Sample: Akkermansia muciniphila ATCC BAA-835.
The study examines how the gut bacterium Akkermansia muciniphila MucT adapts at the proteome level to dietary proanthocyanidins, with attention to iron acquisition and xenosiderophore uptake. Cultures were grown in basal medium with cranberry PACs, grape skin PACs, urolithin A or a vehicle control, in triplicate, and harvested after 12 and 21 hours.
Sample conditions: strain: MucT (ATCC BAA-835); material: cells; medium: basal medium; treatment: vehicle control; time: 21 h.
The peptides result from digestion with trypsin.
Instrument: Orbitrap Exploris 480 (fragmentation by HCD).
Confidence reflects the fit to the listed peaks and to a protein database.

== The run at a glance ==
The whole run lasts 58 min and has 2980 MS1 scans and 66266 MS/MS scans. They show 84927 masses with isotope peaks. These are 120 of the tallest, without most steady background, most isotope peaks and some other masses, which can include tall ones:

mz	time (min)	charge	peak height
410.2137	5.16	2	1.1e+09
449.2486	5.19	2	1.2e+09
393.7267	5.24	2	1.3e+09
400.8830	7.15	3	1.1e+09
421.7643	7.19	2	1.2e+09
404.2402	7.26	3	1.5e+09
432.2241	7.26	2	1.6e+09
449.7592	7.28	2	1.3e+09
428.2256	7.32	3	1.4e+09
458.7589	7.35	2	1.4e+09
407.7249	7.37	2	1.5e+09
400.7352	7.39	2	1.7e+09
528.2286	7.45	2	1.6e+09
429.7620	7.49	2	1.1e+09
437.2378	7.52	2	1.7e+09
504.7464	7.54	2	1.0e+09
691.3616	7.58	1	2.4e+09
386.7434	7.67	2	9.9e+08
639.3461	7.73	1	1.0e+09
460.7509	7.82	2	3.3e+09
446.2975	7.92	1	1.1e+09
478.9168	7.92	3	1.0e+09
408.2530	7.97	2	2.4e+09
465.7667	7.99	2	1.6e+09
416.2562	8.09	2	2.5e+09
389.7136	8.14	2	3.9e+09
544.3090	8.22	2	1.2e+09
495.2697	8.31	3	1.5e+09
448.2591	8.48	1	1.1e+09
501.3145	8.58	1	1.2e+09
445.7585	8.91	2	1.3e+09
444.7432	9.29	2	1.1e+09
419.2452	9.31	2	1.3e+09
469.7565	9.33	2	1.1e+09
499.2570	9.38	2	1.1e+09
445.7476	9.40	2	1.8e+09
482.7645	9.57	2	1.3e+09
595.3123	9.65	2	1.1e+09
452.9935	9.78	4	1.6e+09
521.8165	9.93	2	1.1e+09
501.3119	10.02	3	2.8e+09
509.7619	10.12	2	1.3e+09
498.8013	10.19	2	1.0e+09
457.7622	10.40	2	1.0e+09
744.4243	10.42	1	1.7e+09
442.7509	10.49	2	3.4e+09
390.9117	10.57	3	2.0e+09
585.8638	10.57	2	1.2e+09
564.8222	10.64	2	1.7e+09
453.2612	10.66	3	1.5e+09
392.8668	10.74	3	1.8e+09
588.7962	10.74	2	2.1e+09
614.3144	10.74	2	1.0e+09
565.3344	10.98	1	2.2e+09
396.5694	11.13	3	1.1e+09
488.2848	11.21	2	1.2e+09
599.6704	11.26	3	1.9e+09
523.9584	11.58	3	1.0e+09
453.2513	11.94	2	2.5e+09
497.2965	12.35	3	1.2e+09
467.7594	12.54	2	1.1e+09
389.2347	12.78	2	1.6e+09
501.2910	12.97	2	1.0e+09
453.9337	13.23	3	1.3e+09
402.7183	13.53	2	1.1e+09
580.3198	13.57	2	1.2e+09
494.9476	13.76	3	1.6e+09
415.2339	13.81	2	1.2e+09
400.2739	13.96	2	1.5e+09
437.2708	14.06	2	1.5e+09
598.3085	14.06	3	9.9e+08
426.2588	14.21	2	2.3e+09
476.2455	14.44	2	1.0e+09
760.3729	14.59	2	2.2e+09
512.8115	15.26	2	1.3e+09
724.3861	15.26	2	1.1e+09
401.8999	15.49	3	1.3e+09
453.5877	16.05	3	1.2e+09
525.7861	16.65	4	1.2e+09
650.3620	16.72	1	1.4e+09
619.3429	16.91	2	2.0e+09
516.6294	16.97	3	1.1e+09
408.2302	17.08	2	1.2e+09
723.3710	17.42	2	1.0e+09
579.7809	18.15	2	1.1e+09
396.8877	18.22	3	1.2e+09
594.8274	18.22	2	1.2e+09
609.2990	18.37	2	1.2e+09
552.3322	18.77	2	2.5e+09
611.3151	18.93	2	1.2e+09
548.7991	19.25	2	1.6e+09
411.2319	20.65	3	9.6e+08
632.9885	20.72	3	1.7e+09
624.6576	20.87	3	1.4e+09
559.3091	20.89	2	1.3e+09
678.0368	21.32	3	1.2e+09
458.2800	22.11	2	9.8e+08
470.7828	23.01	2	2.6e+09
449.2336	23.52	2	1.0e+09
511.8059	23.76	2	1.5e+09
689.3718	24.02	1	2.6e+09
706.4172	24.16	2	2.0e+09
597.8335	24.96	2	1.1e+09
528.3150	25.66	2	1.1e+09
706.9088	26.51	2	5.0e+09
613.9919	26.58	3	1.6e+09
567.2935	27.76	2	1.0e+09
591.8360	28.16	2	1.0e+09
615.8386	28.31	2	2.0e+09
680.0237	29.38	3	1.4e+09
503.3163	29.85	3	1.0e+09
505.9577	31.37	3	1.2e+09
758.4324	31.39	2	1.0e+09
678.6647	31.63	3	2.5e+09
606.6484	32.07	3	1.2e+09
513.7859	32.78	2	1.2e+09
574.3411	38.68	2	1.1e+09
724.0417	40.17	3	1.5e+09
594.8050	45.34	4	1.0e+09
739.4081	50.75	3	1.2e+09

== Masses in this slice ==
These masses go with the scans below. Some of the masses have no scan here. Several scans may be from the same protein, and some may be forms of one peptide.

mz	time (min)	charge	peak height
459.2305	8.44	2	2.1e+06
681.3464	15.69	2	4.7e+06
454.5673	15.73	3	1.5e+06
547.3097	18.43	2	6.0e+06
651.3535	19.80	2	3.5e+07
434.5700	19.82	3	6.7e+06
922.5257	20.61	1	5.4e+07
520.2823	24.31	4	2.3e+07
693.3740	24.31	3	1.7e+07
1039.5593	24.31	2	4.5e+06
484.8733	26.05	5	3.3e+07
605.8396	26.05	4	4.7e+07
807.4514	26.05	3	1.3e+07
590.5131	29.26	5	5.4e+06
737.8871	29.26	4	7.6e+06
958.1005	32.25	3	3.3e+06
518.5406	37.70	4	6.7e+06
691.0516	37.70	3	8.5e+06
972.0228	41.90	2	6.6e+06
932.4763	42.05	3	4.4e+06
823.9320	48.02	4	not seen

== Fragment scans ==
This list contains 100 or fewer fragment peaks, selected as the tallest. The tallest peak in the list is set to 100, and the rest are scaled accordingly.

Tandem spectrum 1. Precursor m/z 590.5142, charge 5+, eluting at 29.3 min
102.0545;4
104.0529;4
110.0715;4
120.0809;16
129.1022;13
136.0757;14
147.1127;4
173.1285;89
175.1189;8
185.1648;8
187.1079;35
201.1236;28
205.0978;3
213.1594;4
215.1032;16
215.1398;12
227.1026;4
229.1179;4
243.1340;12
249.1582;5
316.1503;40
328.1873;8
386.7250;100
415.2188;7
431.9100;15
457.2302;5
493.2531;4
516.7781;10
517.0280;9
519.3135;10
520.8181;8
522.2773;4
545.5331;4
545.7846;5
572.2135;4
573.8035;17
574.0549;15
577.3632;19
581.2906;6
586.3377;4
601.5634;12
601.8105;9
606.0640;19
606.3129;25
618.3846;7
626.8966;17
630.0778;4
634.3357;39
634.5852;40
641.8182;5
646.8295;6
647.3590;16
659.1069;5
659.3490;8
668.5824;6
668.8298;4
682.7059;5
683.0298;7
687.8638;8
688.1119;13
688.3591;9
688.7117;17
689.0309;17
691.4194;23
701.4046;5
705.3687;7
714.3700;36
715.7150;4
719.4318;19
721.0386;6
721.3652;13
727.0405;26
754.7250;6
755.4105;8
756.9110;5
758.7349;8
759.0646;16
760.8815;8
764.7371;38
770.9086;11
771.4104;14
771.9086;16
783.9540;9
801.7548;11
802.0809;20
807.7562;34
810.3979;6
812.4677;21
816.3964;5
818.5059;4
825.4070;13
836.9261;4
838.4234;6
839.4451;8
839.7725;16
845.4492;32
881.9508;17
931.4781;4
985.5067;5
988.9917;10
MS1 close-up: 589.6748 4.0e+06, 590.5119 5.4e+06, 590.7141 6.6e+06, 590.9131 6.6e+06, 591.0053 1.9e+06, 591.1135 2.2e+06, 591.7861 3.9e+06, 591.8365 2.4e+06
Fragment assignments:
| m/z | ion |
|---|---|
| 175.1189 | y1 +R |
| 386.7250 | y6^2+ |
| 647.3590 | y10^2+ |
| 431.9100 | y10^3+ |
| 727.0405 | y19^3+ |
| 764.7371 | y20^3+ +I |
| 807.7562 | y21^3+ +E |
| 845.4492 | y22^3+ +L |
| 201.1236 | b2 +SL |
| 316.1503 | b3 +D |
| 415.2188 | b4 +V |
| 770.9086 | b15^2+ |
| 755.4105 | y6-NH3 |
| 173.1285 | a2 |
| 328.1873 | int. LDV |
| 457.2302 | int. DVLE |
| 522.2773 | int. DHIR |
| 102.0545 | imm E |
| 110.0715 | imm H |
| 771.4104 | b15^2+ isotope |
| 771.9086 | b15^2+ 2nd isotope |
Top hit: SLDVLEIDGASNRGIDHIRDLRDNVR, confident

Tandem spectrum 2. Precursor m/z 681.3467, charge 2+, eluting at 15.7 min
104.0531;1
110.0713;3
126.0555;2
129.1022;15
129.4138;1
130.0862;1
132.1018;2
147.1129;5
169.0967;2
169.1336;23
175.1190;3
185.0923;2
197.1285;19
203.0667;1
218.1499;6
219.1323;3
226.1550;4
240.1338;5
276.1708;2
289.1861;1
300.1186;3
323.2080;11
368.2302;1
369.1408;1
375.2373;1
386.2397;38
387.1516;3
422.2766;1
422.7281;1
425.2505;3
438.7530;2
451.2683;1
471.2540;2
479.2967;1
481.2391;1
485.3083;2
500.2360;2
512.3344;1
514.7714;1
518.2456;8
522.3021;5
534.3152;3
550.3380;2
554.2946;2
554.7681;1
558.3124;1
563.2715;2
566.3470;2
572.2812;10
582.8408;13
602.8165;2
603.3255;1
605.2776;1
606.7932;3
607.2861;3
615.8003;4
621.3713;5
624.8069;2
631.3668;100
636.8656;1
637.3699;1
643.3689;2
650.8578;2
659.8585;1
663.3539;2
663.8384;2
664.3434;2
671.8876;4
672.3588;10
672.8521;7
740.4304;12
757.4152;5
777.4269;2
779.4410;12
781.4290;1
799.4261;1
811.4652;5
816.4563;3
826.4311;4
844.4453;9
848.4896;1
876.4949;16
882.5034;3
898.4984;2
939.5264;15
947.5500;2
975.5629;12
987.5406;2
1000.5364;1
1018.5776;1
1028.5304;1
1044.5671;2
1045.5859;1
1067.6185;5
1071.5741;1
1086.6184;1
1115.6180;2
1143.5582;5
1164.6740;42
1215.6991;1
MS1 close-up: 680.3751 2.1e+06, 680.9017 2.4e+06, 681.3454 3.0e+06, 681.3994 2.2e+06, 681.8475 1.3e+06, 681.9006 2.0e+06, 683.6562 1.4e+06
Fragment assignments:
| m/z | ion |
|---|---|
| 132.1018 | y1 +I |
| 219.1323 | y2 +S |
| 518.2456 | y5 +PSD |
| 605.2776 | y6 +S |
| 512.3344 | b4 |
| 643.3689 | b5 +M |
| 757.4152 | b6 +N |
| 844.4453 | b7 +S |
| 422.7281 | b7^2+ |
| 471.2540 | b8^2+ +P |
| 1028.5304 | b9 +S |
| 514.7714 | b9^2+ |
| 1143.5582 | b10 +D |
| 572.2812 | b10^2+ |
| 615.8003 | b11^2+ +S |
| 500.2360 | y5-H2O |
| 826.4311 | b7-H2O |
| 563.2715 | b10-H2O^2+ |
| 606.7932 | b11-H2O^2+ |
| 607.2861 | b11-NH3^2+ |
| 816.4563 | a7 |
| 1000.5364 | a9 |
| 104.0531 | imm M |
Top hit: KRLNMNSPSDSI, probable

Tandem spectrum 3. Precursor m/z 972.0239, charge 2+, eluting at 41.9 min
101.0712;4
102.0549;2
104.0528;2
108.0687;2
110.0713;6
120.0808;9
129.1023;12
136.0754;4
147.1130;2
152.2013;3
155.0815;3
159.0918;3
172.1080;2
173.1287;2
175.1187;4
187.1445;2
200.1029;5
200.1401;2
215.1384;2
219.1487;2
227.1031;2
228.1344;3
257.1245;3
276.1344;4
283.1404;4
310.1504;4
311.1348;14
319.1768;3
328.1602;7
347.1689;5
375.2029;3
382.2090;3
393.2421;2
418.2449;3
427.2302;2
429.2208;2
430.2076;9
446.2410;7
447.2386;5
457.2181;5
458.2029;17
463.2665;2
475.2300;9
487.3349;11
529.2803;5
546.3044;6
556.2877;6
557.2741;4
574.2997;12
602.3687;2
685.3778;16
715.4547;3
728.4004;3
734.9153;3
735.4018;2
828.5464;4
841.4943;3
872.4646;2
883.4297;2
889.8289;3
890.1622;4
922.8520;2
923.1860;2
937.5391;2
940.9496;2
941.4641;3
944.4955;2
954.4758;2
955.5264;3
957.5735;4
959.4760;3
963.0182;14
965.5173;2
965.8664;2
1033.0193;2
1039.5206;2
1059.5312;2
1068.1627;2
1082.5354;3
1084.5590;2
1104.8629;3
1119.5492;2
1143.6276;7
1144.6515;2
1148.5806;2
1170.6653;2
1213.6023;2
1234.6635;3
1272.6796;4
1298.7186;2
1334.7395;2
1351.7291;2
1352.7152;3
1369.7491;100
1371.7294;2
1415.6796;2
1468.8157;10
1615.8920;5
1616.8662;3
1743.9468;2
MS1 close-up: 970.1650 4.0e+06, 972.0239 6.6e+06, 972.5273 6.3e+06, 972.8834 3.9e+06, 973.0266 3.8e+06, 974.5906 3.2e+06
Fragment assignments:
| m/z | ion |
|---|---|
| 175.1187 | y1 +R |
| 487.3349 | y4 +KAI |
| 602.3687 | y5 +D |
| 715.4547 | y6 +L |
| 957.5735 | y8 +EL |
| 1369.7491 | y11 +PEW |
| 685.3778 | y11^2+ |
| 1468.8157 | y12 +V |
| 734.9153 | y12^2+ |
| 1615.8920 | y13 +F |
| 1743.9468 | y15 +GA |
| 200.1029 | b2 +QA |
| 257.1245 | b3 +G |
| 328.1602 | b4 +A |
| 475.2300 | b5 +F |
| 574.2997 | b6 +V |
| 1351.7291 | y11-H2O |
| 1352.7152 | y11-NH3 |
| 310.1504 | b4-H2O |
| 311.1348 | b4-NH3 |
| 457.2181 | b5-H2O |
| 458.2029 | b5-NH3 |
| 556.2877 | b6-H2O |
| 557.2741 | b6-NH3 |
| 101.0712 | a1 |
| 172.1080 | a2 |
| 447.2386 | a5 |
| 546.3044 | a6 |
| 963.0182 | parent-H2O^2+ |
| 200.1401 | int. KA |
| 227.1031 | int. PE |
| 276.1344 | int. GAF |
| 347.1689 | int. AGAF |
| 375.2029 | int. GAFV |
| 102.0549 | imm E |
| 120.0808 | imm F |
| 159.0918 | imm W |
Top hit: QAGAFVPEWELLDKAIR, confident

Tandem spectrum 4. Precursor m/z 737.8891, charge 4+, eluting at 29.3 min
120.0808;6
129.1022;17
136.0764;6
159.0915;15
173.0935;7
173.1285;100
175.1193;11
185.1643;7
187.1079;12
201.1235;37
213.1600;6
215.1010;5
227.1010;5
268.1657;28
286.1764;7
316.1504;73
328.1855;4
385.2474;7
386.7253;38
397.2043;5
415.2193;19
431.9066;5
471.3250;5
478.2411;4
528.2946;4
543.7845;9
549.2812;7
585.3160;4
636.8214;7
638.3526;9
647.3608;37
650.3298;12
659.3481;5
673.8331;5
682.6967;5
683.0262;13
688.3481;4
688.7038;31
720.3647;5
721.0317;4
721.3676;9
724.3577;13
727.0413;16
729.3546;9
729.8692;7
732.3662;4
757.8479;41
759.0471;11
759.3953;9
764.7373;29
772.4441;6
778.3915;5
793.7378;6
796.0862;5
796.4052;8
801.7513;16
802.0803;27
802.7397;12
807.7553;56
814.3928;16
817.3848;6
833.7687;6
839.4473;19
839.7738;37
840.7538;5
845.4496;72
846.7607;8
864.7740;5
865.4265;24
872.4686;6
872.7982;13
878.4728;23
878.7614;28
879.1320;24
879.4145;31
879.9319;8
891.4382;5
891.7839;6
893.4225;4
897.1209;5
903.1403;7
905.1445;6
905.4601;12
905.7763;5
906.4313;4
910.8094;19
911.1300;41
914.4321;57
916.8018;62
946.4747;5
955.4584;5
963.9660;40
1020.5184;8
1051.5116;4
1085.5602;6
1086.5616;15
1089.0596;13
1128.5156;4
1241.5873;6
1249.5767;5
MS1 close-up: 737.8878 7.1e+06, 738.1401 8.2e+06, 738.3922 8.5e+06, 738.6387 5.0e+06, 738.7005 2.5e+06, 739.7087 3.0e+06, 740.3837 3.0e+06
Same neutral mass as scan 1, at another charge and at about the same time. Recurring here: scan 1's y1, y6^2+, y10^2+, y10^3+, y19^3+, y20^3+, y21^3+ and y22^3+.
Fragment assignments:
| m/z | ion |
|---|---|
| 175.1193 | y1 +R |
| 659.3481 | y5 |
| 772.4441 | y6 +L |
| 386.7253 | y6^2+ |
| 647.3608 | y10^2+ |
| 431.9066 | y10^3+ |
| 688.7038 | y18^3+ |
| 727.0413 | y19^3+ +D |
| 764.7373 | y20^3+ +I |
| 807.7553 | y21^3+ +E |
| 845.4496 | y22^3+ +L |
| 878.4728 | y23^3+ +V |
| 916.8018 | y24^3+ +D |
| 201.1235 | b2 +SL |
| 316.1504 | b3 +D |
| 415.2193 | b4 +V |
| 528.2946 | b5 +L |
| 1089.0596 | b20^2+ |
| 638.3526 | y10-H2O^2+ |
| 397.2043 | b4-H2O |
| 173.1285 | a2 |
| 185.1643 | int. VL-CO |
| 187.1079 | int. DV-CO |
| 213.1600 | int. VL |
| 215.1010 | int. DV |
| 328.1855 | int. LDV |
Top hit: SLDVLEIDGASNRGIDHIRDLRDNVR, probable

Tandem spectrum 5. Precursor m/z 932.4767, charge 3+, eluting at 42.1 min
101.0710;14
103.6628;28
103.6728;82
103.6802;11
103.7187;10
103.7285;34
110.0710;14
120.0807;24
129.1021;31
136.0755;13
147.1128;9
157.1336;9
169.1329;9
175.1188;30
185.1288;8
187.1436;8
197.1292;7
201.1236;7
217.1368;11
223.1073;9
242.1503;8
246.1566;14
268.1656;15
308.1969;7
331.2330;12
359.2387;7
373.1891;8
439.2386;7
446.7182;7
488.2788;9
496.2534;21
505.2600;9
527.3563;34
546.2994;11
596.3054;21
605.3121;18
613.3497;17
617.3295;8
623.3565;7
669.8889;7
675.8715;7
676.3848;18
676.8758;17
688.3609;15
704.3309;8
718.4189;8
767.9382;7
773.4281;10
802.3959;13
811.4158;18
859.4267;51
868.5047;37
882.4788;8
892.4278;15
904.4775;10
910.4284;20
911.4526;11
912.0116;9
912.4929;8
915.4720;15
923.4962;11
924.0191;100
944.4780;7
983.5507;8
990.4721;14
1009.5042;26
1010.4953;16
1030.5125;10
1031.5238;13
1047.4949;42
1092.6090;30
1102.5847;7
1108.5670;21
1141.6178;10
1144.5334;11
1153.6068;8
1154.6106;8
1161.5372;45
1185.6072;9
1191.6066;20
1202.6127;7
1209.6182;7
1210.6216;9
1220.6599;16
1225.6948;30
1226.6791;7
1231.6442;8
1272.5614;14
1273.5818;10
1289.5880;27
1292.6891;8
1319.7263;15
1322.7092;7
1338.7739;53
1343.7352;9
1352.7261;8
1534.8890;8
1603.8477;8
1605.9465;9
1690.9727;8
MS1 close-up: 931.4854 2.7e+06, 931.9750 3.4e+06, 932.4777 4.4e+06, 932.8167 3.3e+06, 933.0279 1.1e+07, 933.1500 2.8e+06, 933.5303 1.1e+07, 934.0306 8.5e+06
Fragment assignments:
| m/z | ion |
|---|---|
| 175.1188 | y1 +R |
| 246.1566 | y2 +A |
| 359.2387 | y3 +I |
| 488.2788 | y4 +E |
| 617.3295 | y5 +E |
| 688.3609 | y6 +A |
| 802.3959 | y7 +N |
| 859.4267 | y8 +G |
| 990.4721 | y9 +M |
| 1047.4949 | y10 +G |
| 1161.5372 | y11 +N |
| 1289.5880 | y12 +Q |
| 185.1288 | b2 +AL |
| 623.3565 | b6 |
| 1292.6891 | b13 |
| 1272.5614 | y12-NH3 |
| 157.1336 | a2 |
| 308.1969 | int. LPP |
| 439.2386 | int. PPLM |
| 101.0710 | imm Q |
Top hit: ALPPLMGPDTTVVTLQNGMGNAEEIAR, confident
Further peaks fit a co-eluting peptide: LEIIRVPGAFEIPVAIK/2 at m/z 933.08, with y1 147.1128, y3 331.2330, y5 527.3563, b11 1225.6948, b12 1338.7739, b14 1534.8890

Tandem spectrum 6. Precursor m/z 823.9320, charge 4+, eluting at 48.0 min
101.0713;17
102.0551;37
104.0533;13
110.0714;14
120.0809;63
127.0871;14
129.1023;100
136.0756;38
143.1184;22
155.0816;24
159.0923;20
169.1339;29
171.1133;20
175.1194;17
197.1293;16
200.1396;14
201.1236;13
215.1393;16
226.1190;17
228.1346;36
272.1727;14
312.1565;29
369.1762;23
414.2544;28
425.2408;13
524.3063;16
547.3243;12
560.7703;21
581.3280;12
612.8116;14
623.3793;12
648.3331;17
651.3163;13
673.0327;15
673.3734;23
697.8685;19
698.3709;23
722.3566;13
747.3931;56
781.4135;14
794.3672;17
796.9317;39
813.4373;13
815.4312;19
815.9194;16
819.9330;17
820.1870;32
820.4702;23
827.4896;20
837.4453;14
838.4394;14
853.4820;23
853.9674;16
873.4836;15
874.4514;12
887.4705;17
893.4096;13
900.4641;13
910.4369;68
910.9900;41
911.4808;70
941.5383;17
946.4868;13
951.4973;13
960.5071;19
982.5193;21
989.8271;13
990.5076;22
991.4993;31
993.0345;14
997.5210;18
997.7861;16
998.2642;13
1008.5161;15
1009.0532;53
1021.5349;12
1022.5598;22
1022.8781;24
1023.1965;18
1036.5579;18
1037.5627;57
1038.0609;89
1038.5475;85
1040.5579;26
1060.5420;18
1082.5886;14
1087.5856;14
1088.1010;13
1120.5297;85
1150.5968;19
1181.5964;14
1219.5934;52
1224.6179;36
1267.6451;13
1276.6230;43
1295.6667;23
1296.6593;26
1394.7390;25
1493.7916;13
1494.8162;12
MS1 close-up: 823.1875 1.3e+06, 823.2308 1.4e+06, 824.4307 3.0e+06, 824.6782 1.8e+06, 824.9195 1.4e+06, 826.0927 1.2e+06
Fragment assignments:
| m/z | ion |
|---|---|
| 175.1194 | y1 +R |
| 651.3163 | y6 |
| 722.3566 | y7 +A |
| 910.4369 | y9 +ST |
| 1038.5475 | y10 +K |
| 1224.6179 | y11 +W |
| 612.8116 | y11^2+ |
| 1295.6667 | y12 +A |
| 648.3331 | y12^2+ |
| 1394.7390 | y13 +V |
| 697.8685 | y13^2+ |
| 1493.7916 | y14 +V |
| 747.3931 | y14^2+ |
| 796.9317 | y15^2+ +V |
| 853.4820 | y16^2+ +L |
| 910.9900 | y17^2+ +D |
| 960.5071 | y18^2+ +V |
| 1009.0532 | y19^2+ +P |
| 673.0327 | y19^3+ |
| 1037.5627 | y20^2+ +G |
| 1060.5420 | y29^3+ |
| 228.1346 | b2 +IN |
| 991.4993 | b8 |
| 1120.5297 | b9 +E |
| 560.7703 | b9^2+ |
| 1219.5934 | b10 +V |
| 1276.6230 | b11 +G |
| 900.4641 | b16^2+ |
| 893.4096 | y9-NH3 |
| 951.4973 | y18-H2O^2+ |
| 990.5076 | b18-H2O^2+ |
| 200.1396 | a2 |
| 127.0871 | int. GP-CO |
| 143.1184 | int. VA-CO |
| 155.0816 | int. GP |
| 169.1339 | int. PV-CO |
| 171.1133 | int. VA |
| 197.1293 | int. PV |
| 312.1565 | int. PVD |
| 369.1762 | int. GPVD |
| 425.2408 | int. PVDL |
| 524.3063 | int. PVDLV |
| 623.3793 | int. PVDLVV |
| 102.0551 | imm E |
| 120.0809 | imm F |
| 136.0756 | imm Y |
| 159.0923 | imm W |
| 673.3734 | y19^3+ isotope |
| 698.3709 | y13^2+ isotope |
| 1038.0609 | y20^2+ isotope |
| 1296.6593 | y12 isotope |
Top hit: INVYRDTEEVGPVDLVVVAWKSTANAGFSR, confident

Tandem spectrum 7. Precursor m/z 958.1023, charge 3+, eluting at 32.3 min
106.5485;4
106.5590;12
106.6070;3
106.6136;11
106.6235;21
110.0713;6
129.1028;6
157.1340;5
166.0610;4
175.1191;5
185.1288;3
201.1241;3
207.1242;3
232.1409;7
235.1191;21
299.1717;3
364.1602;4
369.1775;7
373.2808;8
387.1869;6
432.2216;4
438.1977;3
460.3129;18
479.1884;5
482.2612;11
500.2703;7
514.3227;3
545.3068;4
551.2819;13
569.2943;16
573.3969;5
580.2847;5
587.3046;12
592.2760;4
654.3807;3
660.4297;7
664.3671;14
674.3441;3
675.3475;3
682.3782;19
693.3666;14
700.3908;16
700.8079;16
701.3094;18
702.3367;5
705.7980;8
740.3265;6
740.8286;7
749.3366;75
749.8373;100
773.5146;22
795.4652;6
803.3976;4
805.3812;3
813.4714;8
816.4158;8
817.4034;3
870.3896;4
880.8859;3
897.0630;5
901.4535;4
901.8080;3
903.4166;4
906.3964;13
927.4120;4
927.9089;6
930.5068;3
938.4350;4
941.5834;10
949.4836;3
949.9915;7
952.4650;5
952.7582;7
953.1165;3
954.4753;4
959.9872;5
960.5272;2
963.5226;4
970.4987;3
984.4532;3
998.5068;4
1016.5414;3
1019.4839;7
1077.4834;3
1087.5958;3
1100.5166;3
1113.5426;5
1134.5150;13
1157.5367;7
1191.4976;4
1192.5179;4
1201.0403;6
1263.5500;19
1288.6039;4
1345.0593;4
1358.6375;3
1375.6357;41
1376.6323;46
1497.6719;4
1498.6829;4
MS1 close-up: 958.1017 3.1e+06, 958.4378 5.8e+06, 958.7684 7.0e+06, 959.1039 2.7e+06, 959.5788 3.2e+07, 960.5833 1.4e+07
Fragment assignments:
| m/z | ion |
|---|---|
| 175.1191 | y1 +R |
| 232.1409 | y2 +G |
| 432.2216 | y4 +AE |
| 545.3068 | y5 +I |
| 674.3441 | y6 +E |
| 803.3976 | y7 +E |
| 906.3964 | y8 +C |
| 1019.4839 | y9 +I |
| 1134.5150 | y10 +D |
| 1263.5500 | y11 +E |
| 700.8079 | y12^2+ +H |
| 1497.6719 | y13 +P |
| 749.3366 | y13^2+ |
| 185.1288 | b2 +AL |
| 299.1717 | b3 +N |
| 998.5068 | b10 |
| 1113.5426 | b11 +D |
| 1375.6357 | b13 +FD |
| 805.3812 | b15^2+ +PH |
| 927.4120 | b17^2+ +ED |
| 740.3265 | y13-H2O^2+ |
| 740.8286 | y13-NH3^2+ |
| 157.1340 | a2 |
| 364.1602 | int. PHE |
| 479.1884 | int. DPHE |
| 592.2760 | int. PHEDI |
| 110.0713 | imm H |
| 701.3094 | y12^2+ isotope |
| 749.8373 | y13^2+ isotope |
| 927.9089 | b17^2+ isotope |
| 1376.6323 | b13 isotope |
| 1498.6829 | y13 isotope |
Top hit: ALNC(pam)SGGPKVDFDPHEDICEEIAEGR, likely

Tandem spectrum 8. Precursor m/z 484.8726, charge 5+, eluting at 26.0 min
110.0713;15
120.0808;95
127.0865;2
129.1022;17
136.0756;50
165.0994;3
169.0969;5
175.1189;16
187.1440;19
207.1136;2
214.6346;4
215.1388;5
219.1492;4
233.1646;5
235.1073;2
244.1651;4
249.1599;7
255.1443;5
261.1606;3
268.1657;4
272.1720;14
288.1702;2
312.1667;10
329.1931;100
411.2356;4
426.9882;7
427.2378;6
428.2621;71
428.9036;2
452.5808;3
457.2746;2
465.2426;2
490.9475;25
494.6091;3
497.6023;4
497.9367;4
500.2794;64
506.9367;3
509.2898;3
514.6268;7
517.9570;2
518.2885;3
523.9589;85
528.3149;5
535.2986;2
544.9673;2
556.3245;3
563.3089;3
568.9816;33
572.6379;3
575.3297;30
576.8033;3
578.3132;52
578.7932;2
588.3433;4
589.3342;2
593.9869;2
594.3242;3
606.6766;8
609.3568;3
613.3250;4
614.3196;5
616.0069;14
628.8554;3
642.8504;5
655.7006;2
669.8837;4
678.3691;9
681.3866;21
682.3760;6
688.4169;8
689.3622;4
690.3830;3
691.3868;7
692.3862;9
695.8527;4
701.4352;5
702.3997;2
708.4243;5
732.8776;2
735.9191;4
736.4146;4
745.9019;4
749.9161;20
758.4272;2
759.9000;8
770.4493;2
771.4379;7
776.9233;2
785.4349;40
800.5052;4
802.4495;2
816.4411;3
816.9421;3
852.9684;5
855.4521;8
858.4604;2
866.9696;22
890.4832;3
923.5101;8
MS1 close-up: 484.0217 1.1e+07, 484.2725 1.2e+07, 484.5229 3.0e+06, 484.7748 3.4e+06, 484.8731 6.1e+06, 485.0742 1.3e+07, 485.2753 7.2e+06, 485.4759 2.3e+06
Fragment assignments:
| m/z | ion |
|---|---|
| 175.1189 | y1 +R |
| 272.1720 | y2 +P |
| 329.1931 | y3 +G |
| 165.0994 | y3^2+ |
| 428.2621 | y4 +V |
| 214.6346 | y4^2+ |
| 575.3297 | y5 +F |
| 288.1702 | y5^2+ |
| 688.4169 | y6 +L |
| 593.9869 | y15^3+ |
| 215.1388 | b2 +TL |
| 457.2746 | b4 +KN |
| 528.3149 | b5 +A |
| 681.3866 | b12^2+ |
| 749.9161 | b13^2+ +H |
| 500.2794 | b13^3+ |
| 785.4349 | b14^2+ +A |
| 523.9589 | b14^3+ |
| 866.9696 | b15^2+ +Y |
| 578.3132 | b15^3+ |
| 923.5101 | b16^2+ +L |
| 616.0069 | b16^3+ |
| 255.1443 | y2-NH3 |
| 312.1667 | y3-NH3 |
| 411.2356 | y4-NH3 |
| 776.9233 | b14-NH3^2+ |
| 858.4604 | b15-NH3^2+ |
| 187.1440 | a2 |
| 207.1136 | int. AY-CO |
| 233.1646 | int. LF-CO |
| 235.1073 | int. AY |
| 261.1606 | int. LF |
| 110.0713 | imm H |
| 120.0808 | imm F |
| 136.0756 | imm Y |
| 594.3242 | y15^3+ isotope |
Top hit: TLKNAIEHNRLAHAYLFVGPR, confident

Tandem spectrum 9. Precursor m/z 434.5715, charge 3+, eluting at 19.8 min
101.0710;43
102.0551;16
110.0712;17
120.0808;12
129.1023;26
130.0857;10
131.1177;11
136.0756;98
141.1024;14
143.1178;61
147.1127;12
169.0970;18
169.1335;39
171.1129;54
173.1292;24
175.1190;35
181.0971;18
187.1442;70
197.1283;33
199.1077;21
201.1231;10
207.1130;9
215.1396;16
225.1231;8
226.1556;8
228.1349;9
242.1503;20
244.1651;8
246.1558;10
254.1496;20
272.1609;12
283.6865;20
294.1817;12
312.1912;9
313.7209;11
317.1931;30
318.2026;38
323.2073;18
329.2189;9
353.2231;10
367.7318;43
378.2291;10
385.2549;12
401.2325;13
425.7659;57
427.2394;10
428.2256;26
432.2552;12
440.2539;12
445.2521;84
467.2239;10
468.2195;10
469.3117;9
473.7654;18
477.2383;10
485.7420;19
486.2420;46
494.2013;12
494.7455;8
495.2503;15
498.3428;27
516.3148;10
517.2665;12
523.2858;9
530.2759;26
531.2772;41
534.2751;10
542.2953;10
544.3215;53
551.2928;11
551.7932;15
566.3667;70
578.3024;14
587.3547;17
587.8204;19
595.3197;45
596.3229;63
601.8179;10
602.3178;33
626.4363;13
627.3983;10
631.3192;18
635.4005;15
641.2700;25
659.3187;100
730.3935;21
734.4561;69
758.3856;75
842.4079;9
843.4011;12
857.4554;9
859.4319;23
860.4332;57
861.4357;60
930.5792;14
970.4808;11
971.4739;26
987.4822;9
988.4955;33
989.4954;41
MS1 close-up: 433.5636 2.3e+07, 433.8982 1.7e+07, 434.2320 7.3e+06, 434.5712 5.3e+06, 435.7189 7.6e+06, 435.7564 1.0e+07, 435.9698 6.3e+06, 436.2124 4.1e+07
Fragment assignments:
| m/z | ion |
|---|---|
| 175.1190 | y1 +R |
| 246.1558 | y2 +A |
| 317.1931 | y3 +A |
| 445.2521 | y4 +Q |
| 544.3215 | y5 +V |
| 401.2325 | b3 +RIM |
| 201.1231 | b3^2+ |
| 530.2759 | b4 +E |
| 659.3187 | b5 +E |
| 758.3856 | b6 +V |
| 857.4554 | b7 +V |
| 427.2394 | y4-H2O |
| 428.2256 | y4-NH3 |
| 631.3192 | a5 |
| 730.3935 | a6 |
| 101.0710 | imm Q |
| 102.0551 | imm E |
Top hit: RIMEEVVQAAR, confident

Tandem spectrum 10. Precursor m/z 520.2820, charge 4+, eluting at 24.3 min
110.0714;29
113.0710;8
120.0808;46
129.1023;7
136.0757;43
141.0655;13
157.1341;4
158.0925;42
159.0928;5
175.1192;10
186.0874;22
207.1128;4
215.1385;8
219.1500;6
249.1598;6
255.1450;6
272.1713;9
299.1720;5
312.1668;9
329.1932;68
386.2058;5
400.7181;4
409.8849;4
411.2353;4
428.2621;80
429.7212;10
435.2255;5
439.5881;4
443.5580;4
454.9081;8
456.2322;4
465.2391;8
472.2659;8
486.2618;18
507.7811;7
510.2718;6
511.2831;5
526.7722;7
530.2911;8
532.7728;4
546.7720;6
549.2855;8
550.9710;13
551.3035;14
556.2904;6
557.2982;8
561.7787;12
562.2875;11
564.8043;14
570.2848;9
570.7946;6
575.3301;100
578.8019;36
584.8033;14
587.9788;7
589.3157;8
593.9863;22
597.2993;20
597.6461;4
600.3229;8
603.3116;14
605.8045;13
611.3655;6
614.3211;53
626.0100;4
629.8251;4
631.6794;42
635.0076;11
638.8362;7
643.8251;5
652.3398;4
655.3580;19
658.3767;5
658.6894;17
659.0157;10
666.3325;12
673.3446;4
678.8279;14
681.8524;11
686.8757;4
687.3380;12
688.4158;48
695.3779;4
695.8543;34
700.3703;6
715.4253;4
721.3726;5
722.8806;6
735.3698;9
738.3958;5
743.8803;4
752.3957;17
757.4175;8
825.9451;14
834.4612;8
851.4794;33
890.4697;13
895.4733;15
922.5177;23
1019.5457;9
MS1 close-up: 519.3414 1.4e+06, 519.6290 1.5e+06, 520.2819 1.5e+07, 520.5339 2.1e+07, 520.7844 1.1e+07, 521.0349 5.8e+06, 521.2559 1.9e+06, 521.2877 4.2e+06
Relative to scan 8, this peptide measures about 342.23 Da lighter. Recurring here: that scan's y1, y2, y3, y4, y5, y6 and y15^3+. Moved by the same mass, divided by the ion's charge: that scan's b5 to 186.0874 (b2 here), b12^2+ to 510.2718 (b9^2+ here), b13^2+ to 578.8019 (b10^2+ here), b13^3+ to 386.2058 (b10^3+ here), b14^2+ to 614.3211 (b11^2+ here).
Fragment assignments:
| m/z | ion |
|---|---|
| 175.1192 | y1 +R |
| 272.1713 | y2 +P |
| 329.1932 | y3 +G |
| 428.2621 | y4 +V |
| 575.3301 | y5 +F |
| 688.4158 | y6 +L |
| 851.4794 | y7 +Y |
| 922.5177 | y8 +A |
| 530.2911 | y9^2+ +H |
| 757.4175 | y13^2+ |
| 825.9451 | y14^2+ +H |
| 550.9710 | y14^3+ |
| 890.4697 | y15^2+ +E |
| 593.9863 | y15^3+ |
| 631.6794 | y16^3+ +I |
| 655.3580 | y17^3+ +A |
| 186.0874 | b2 +NA |
| 299.1720 | b3 +I |
| 1019.5457 | b9 |
| 510.2718 | b9^2+ |
| 578.8019 | b10^2+ +H |
| 386.2058 | b10^3+ |
| 614.3211 | b11^2+ +A |
| 409.8849 | b11^3+ |
| 695.8543 | b12^2+ +Y |
| 752.3957 | b13^2+ +L |
| 255.1450 | y2-NH3 |
| 312.1668 | y3-NH3 |
| 411.2353 | y4-NH3 |
| 557.2982 | y10-NH3^2+ |
| 570.2848 | b10-NH3^2+ |
| 605.8045 | b11-NH3^2+ |
| 687.3380 | b12-NH3^2+ |
| 743.8803 | b13-NH3^2+ |
| 158.0925 | a2 |
| 110.0714 | imm H |
| 120.0808 | imm F |
| 136.0757 | imm Y |
| 551.3035 | y14^3+ isotope |
Top hit: NAIEHNRLAHAYLFVGPR, confident

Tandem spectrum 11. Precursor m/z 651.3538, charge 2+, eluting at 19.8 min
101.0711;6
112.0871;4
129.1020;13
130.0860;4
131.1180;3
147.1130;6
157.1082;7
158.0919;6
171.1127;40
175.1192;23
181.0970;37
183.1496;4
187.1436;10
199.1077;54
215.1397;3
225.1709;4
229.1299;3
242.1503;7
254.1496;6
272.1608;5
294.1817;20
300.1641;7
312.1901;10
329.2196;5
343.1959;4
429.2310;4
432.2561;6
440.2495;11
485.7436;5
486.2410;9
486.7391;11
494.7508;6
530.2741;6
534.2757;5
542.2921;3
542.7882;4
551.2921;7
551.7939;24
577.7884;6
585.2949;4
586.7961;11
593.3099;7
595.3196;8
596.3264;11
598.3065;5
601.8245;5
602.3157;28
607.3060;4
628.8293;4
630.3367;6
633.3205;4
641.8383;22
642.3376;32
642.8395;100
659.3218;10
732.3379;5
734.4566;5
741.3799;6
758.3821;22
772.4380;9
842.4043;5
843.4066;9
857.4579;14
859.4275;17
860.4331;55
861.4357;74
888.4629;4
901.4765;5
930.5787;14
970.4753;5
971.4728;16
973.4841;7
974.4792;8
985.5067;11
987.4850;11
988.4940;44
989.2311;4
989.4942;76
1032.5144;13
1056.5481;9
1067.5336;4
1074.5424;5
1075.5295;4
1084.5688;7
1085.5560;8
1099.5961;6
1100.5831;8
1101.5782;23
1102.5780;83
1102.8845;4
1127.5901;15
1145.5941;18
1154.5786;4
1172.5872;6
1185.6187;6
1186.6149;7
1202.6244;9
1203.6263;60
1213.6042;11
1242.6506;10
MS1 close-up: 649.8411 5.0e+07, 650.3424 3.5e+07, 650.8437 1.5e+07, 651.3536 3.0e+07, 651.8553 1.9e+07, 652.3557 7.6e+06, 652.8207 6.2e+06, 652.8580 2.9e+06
The same neutral mass as scan 9, in a different charge state and at about the same time. Shared peaks include scan 9's b4, b5, b6, b7 and y1.
Fragment assignments:
| m/z | ion |
|---|---|
| 175.1192 | y1 +R |
| 772.4380 | y7 |
| 901.4765 | y8 +E |
| 1032.5144 | y9 +M |
| 1145.5941 | y10 +I |
| 530.2741 | b4 |
| 659.3218 | b5 +E |
| 758.3821 | b6 +V |
| 857.4579 | b7 +V |
| 429.2310 | b7^2+ |
| 985.5067 | b8 +Q |
| 1056.5481 | b9 +A |
| 1127.5901 | b10 +A |
| 157.1082 | y1-H2O |
| 158.0919 | y1-NH3 |
| 229.1299 | y2-NH3 |
| 300.1641 | y3-NH3 |
| 1099.5961 | a10 |
| 642.3376 | parent-H2O^2+ |
| 642.8395 | parent-NH3^2+ |
| 101.0711 | imm Q |
| 112.0871 | imm R-NH3 |
Top hit: RIMEEVVQAAR, confident

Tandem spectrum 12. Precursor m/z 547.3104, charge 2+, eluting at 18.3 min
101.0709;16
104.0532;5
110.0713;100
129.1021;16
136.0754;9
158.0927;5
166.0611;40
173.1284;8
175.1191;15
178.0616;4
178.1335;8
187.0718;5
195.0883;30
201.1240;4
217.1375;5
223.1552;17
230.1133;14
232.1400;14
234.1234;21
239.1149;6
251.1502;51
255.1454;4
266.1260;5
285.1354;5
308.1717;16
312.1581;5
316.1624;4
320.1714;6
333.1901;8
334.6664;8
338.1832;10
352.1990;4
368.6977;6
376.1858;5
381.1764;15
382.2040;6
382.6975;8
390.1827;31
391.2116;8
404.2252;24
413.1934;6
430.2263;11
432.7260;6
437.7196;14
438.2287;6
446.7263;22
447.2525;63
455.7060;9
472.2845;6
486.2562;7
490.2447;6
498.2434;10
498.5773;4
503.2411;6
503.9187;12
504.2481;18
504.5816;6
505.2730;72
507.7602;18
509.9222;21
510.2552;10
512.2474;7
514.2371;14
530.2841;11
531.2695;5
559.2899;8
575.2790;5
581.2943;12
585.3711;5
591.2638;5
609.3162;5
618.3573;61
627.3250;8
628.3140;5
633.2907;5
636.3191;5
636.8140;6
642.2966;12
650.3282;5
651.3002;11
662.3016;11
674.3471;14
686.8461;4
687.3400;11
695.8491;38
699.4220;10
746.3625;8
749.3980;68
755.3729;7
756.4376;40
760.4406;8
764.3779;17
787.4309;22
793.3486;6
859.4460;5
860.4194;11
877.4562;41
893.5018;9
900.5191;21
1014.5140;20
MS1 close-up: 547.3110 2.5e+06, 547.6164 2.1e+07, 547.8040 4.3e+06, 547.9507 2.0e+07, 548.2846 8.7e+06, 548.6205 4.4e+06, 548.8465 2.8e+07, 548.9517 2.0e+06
Fragment assignments:
| m/z | ion |
|---|---|
| 175.1191 | y1 +R |
| 472.2845 | y4 +SLP |
| 585.3711 | y5 +I |
| 699.4220 | y6 +N |
| 756.4376 | y7 +G |
| 893.5018 | y8 +H |
| 447.2525 | y8^2+ |
| 201.1240 | b2 +SL |
| 338.1832 | b3 +H |
| 158.0927 | y1-NH3 |
| 255.1454 | y2-NH3 |
| 320.1714 | b3-H2O |
| 173.1284 | a2 |
| 110.0713 | imm H |
Top hit: SLHGNISLPR, confident
Further peaks fit a co-eluting peptide: IHTQFHQMLTATGR/3 at m/z 547.62, with y2 232.1400, b2 251.1502, y3 333.1901, b3 352.1990, y4 404.2252, y5 505.2730, y6 618.3573, b5 627.3250, y7 749.3980, y8 877.4562, y9 1014.5140

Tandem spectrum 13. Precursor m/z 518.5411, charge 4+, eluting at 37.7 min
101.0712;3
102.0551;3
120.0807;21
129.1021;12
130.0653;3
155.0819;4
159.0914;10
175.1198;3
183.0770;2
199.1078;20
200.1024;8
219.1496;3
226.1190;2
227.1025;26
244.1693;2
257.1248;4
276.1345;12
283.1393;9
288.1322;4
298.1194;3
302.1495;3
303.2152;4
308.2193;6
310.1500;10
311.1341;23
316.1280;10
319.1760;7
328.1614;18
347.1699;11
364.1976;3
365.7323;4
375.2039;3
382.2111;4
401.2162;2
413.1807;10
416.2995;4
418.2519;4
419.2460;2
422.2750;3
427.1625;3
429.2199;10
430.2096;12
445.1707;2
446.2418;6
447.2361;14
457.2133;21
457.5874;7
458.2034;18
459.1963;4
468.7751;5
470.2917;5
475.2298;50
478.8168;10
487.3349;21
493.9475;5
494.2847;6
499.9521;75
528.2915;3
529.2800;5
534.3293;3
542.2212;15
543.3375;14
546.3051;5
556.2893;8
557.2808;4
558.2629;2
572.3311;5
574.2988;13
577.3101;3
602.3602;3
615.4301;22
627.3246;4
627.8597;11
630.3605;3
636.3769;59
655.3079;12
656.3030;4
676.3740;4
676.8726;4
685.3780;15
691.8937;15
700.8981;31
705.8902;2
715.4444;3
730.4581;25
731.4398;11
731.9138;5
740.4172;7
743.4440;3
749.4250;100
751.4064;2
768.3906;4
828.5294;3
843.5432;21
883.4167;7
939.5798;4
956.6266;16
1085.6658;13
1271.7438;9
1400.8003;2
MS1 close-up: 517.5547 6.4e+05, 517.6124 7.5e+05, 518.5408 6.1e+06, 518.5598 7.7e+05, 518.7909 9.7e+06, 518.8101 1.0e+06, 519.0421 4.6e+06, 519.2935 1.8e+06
Against scan 3, this peptide measures about 128.10 Da heavier. Recurring here: scan 3's b2, b3, b4, b5 and b6. Moved by the same mass: that scan's y1 to 303.2152 (y2 here), y4 to 615.4301 (y5 here), y5 to 730.4581 (y6 here), y6 to 843.5432 (y7 here), y8 to 1085.6658 (y9 here).
Fragment assignments:
| m/z | ion |
|---|---|
| 303.2152 | y2 +RK |
| 416.2995 | y3 +I |
| 487.3349 | y4 +A |
| 244.1693 | y4^2+ |
| 615.4301 | y5 +K |
| 308.2193 | y5^2+ |
| 730.4581 | y6 +D |
| 365.7323 | y6^2+ |
| 843.5432 | y7 +L |
| 422.2750 | y7^2+ |
| 956.6266 | y8 +L |
| 478.8168 | y8^2+ |
| 1085.6658 | y9 +E |
| 543.3375 | y9^2+ |
| 1271.7438 | y10 +W |
| 636.3769 | y10^2+ |
| 1400.8003 | y11 +E |
| 700.8981 | y11^2+ |
| 749.4250 | y12^2+ +P |
| 499.9521 | y12^3+ |
| 200.1024 | b2 +QA |
| 257.1248 | b3 +G |
| 328.1614 | b4 +A |
| 475.2298 | b5 +F |
| 574.2988 | b6 +V |
| 129.1021 | y1-H2O |
| 534.3293 | y9-H2O^2+ |
| 627.8597 | y10-NH3^2+ |
| 691.8937 | y11-H2O^2+ |
| 740.4172 | y12-H2O^2+ |
| 183.0770 | b2-NH3 |
| 310.1500 | b4-H2O |
| 311.1341 | b4-NH3 |
| 458.2034 | b5-NH3 |
| 556.2893 | b6-H2O |
| 101.0712 | a1 |
| 447.2361 | a5 |
| 546.3051 | a6 |
| 199.1078 | int. PE-CO |
| 227.1025 | int. PE |
| 276.1345 | int. GAF |
| 288.1322 | int. EW-CO |
| 298.1194 | int. EW-H2O |
| 316.1280 | int. EW |
| 347.1699 | int. AGAF |
| 375.2039 | int. GAFV |
| 413.1807 | int. PEW |
| 427.1625 | int. EWE-H2O |
| 445.1707 | int. EWE |
| 542.2212 | int. PEWE |
| 655.3079 | int. PEWEL |
| 768.3906 | int. PEWELL |
| 102.0551 | imm E |
| 120.0807 | imm F |
| 159.0914 | imm W |
Top hit: QAGAFVPEWELLDKAIRK, confident

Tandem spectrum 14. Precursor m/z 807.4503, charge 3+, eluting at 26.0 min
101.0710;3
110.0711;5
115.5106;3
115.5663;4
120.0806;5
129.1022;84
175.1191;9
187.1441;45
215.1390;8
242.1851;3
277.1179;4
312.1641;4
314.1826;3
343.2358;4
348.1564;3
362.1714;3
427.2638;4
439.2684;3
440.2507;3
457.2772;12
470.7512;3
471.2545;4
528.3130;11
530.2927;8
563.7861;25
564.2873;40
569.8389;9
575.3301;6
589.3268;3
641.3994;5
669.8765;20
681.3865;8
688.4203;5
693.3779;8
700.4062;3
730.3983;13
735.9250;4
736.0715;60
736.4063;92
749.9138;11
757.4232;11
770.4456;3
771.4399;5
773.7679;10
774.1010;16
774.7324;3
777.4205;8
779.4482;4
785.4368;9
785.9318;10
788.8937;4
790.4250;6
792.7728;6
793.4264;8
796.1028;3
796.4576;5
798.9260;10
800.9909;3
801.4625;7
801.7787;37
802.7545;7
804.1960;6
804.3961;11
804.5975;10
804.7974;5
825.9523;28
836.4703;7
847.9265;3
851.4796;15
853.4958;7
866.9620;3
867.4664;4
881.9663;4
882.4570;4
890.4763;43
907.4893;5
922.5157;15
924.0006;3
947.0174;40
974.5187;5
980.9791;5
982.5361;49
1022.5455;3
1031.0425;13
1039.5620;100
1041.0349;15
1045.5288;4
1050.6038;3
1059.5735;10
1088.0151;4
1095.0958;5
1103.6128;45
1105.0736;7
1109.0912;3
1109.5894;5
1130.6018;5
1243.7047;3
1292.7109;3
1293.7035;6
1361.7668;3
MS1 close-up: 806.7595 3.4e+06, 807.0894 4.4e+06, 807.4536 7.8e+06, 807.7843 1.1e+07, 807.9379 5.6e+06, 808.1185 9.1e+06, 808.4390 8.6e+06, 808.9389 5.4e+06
The same neutral mass as scan 8, at another charge and at about the same time. The peaks in common include that scan's b5, b12^2+, b13^2+, b14^2+, b15^2+, y1, y5 and y6.
Fragment assignments:
| m/z | ion |
|---|---|
| 175.1191 | y1 +R |
| 575.3301 | y5 |
| 688.4203 | y6 +L |
| 851.4796 | y7 +Y |
| 922.5157 | y8 +A |
| 1059.5735 | y9 +H |
| 530.2927 | y9^2+ |
| 1130.6018 | y10 +A |
| 1243.7047 | y11 +L |
| 700.4062 | y12^2+ +R |
| 757.4232 | y13^2+ +N |
| 825.9523 | y14^2+ +H |
| 890.4763 | y15^2+ +E |
| 947.0174 | y16^2+ +I |
| 982.5361 | y17^2+ +A |
| 1039.5620 | y18^2+ +N |
| 693.3779 | y18^3+ |
| 1103.6128 | y19^2+ +K |
| 736.0715 | y19^3+ |
| 773.7679 | y20^3+ +L |
| 215.1390 | b2 +TL |
| 343.2358 | b3 +K |
| 457.2772 | b4 +N |
| 528.3130 | b5 +A |
| 641.3994 | b6 +I |
| 770.4456 | b7 +E |
| 589.3268 | b10^2+ +HNR |
| 1361.7668 | b12 +LA |
| 681.3865 | b12^2+ |
| 749.9138 | b13^2+ +H |
| 785.4368 | b14^2+ +A |
| 866.9620 | b15^2+ +Y |
| 312.1641 | y3-NH3 |
| 881.9663 | y15-NH3^2+ |
| 1031.0425 | y18-NH3^2+ |
| 1095.0958 | y19-NH3^2+ |
| 439.2684 | b4-H2O |
| 440.2507 | b4-NH3 |
| 187.1441 | a2 |
| 801.7787 | parent-NH3^3+ |
| 242.1851 | int. LK |
| 314.1826 | int. KNA |
| 427.2638 | int. LKNA |
| 110.0711 | imm H |
| 120.0806 | imm F |
| 736.4063 | y19^3+ isotope |
| 774.1010 | y20^3+ isotope |
| 785.9318 | b14^2+ isotope |
| 867.4664 | b15^2+ isotope |
Top hit: TLKNAIEHNRLAHAYLFVGPR, confident

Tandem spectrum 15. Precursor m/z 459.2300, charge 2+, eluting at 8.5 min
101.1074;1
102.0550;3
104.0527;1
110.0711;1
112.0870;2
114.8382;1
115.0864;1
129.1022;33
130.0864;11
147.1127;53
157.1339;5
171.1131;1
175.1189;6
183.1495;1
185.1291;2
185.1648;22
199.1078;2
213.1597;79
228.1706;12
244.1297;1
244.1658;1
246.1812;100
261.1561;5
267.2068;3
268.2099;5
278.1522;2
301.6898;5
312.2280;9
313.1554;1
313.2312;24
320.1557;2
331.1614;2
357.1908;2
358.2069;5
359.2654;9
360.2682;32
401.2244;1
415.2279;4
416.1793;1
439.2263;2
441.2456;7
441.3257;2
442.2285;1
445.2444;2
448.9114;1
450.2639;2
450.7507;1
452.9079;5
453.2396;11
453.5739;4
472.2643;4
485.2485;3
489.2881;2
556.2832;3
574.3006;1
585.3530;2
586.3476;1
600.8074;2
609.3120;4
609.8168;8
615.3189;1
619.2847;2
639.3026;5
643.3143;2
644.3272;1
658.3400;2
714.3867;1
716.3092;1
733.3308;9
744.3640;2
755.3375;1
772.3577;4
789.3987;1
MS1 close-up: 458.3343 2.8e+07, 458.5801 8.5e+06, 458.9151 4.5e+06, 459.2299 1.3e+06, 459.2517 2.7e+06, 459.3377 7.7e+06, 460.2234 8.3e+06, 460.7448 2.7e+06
Fragment assignments:
| m/z | ion |
|---|---|
| 147.1127 | y1 +K |
| 244.1658 | y2 +P |
| 358.2069 | y4 +GG |
| 445.2444 | y5 +S |
| 619.2847 | y6 +C(pam) |
| 733.3308 | y7 +N |
| 185.1291 | b2 +AL |
| 129.1022 | y1-H2O |
| 130.0864 | y1-NH3 |
| 716.3092 | y7-NH3 |
| 157.1339 | a2 |
| 101.1074 | imm K |
Top hit: ALNC(pam)SGGPK, probable

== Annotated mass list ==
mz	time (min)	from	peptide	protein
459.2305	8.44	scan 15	ALNC(pam)SGGPK	dnaX
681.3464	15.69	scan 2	KRLNMNSPSDSI	2-dehydropantoate 2-reductase (B2UN62)
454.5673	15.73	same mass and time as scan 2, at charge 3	KRLNMNSPSDSI	2-dehydropantoate 2-reductase (B2UN62)
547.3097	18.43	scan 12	SLHGNISLPR	2-dehydropantoate 2-reductase (B2UN62)
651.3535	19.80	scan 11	RIMEEVVQAAR	2-dehydropantoate 2-reductase (B2UN62)
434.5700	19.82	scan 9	RIMEEVVQAAR	2-dehydropantoate 2-reductase (B2UN62)
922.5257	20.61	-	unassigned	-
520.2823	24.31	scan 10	NAIEHNRLAHAYLFVGPR	dnaX
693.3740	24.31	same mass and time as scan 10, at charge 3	NAIEHNRLAHAYLFVGPR	dnaX
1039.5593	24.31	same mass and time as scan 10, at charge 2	NAIEHNRLAHAYLFVGPR	dnaX
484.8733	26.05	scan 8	TLKNAIEHNRLAHAYLFVGPR	dnaX
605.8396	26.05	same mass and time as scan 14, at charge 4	TLKNAIEHNRLAHAYLFVGPR	dnaX
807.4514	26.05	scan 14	TLKNAIEHNRLAHAYLFVGPR	dnaX
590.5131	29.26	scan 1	SLDVLEIDGASNRGIDHIRDLRDNVR	dnaX
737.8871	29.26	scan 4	SLDVLEIDGASNRGIDHIRDLRDNVR	dnaX
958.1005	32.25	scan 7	ALNC(pam)SGGPKVDFDPHEDICEEIAEGR (uncertain)	dnaX, if the peptide is right
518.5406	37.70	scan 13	QAGAFVPEWELLDKAIRK	2-dehydropantoate 2-reductase (B2UN62)
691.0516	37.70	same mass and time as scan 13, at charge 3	QAGAFVPEWELLDKAIRK	2-dehydropantoate 2-reductase (B2UN62)
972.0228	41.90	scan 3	QAGAFVPEWELLDKAIR	2-dehydropantoate 2-reductase (B2UN62)
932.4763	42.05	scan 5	ALPPLMGPDTTVVTLQNGMGNAEEIAR	2-dehydropantoate 2-reductase (B2UN62)
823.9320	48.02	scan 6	INVYRDTEEVGPVDLVVVAWKSTANAGFSR	2-dehydropantoate 2-reductase (B2UN62)

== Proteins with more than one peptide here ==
- Scans 1, 4, 8, 10, 14 and 15: 4 peptides of DNA polymerase III subunit gamma/tau (dnaX, B2URG8). These scans cover residues 27-47, 61-69 and 87-112 of its 732 residues. Scan 7 may belong here too.
- Scans 2, 3, 5, 6, 9, 11, 12 and 13: 7 peptides of 2-dehydropantoate 2-reductase (Amuc_1859, B2UN62). These scans cover residues 46-112, 220-230 and 283-311 of its 311 residues.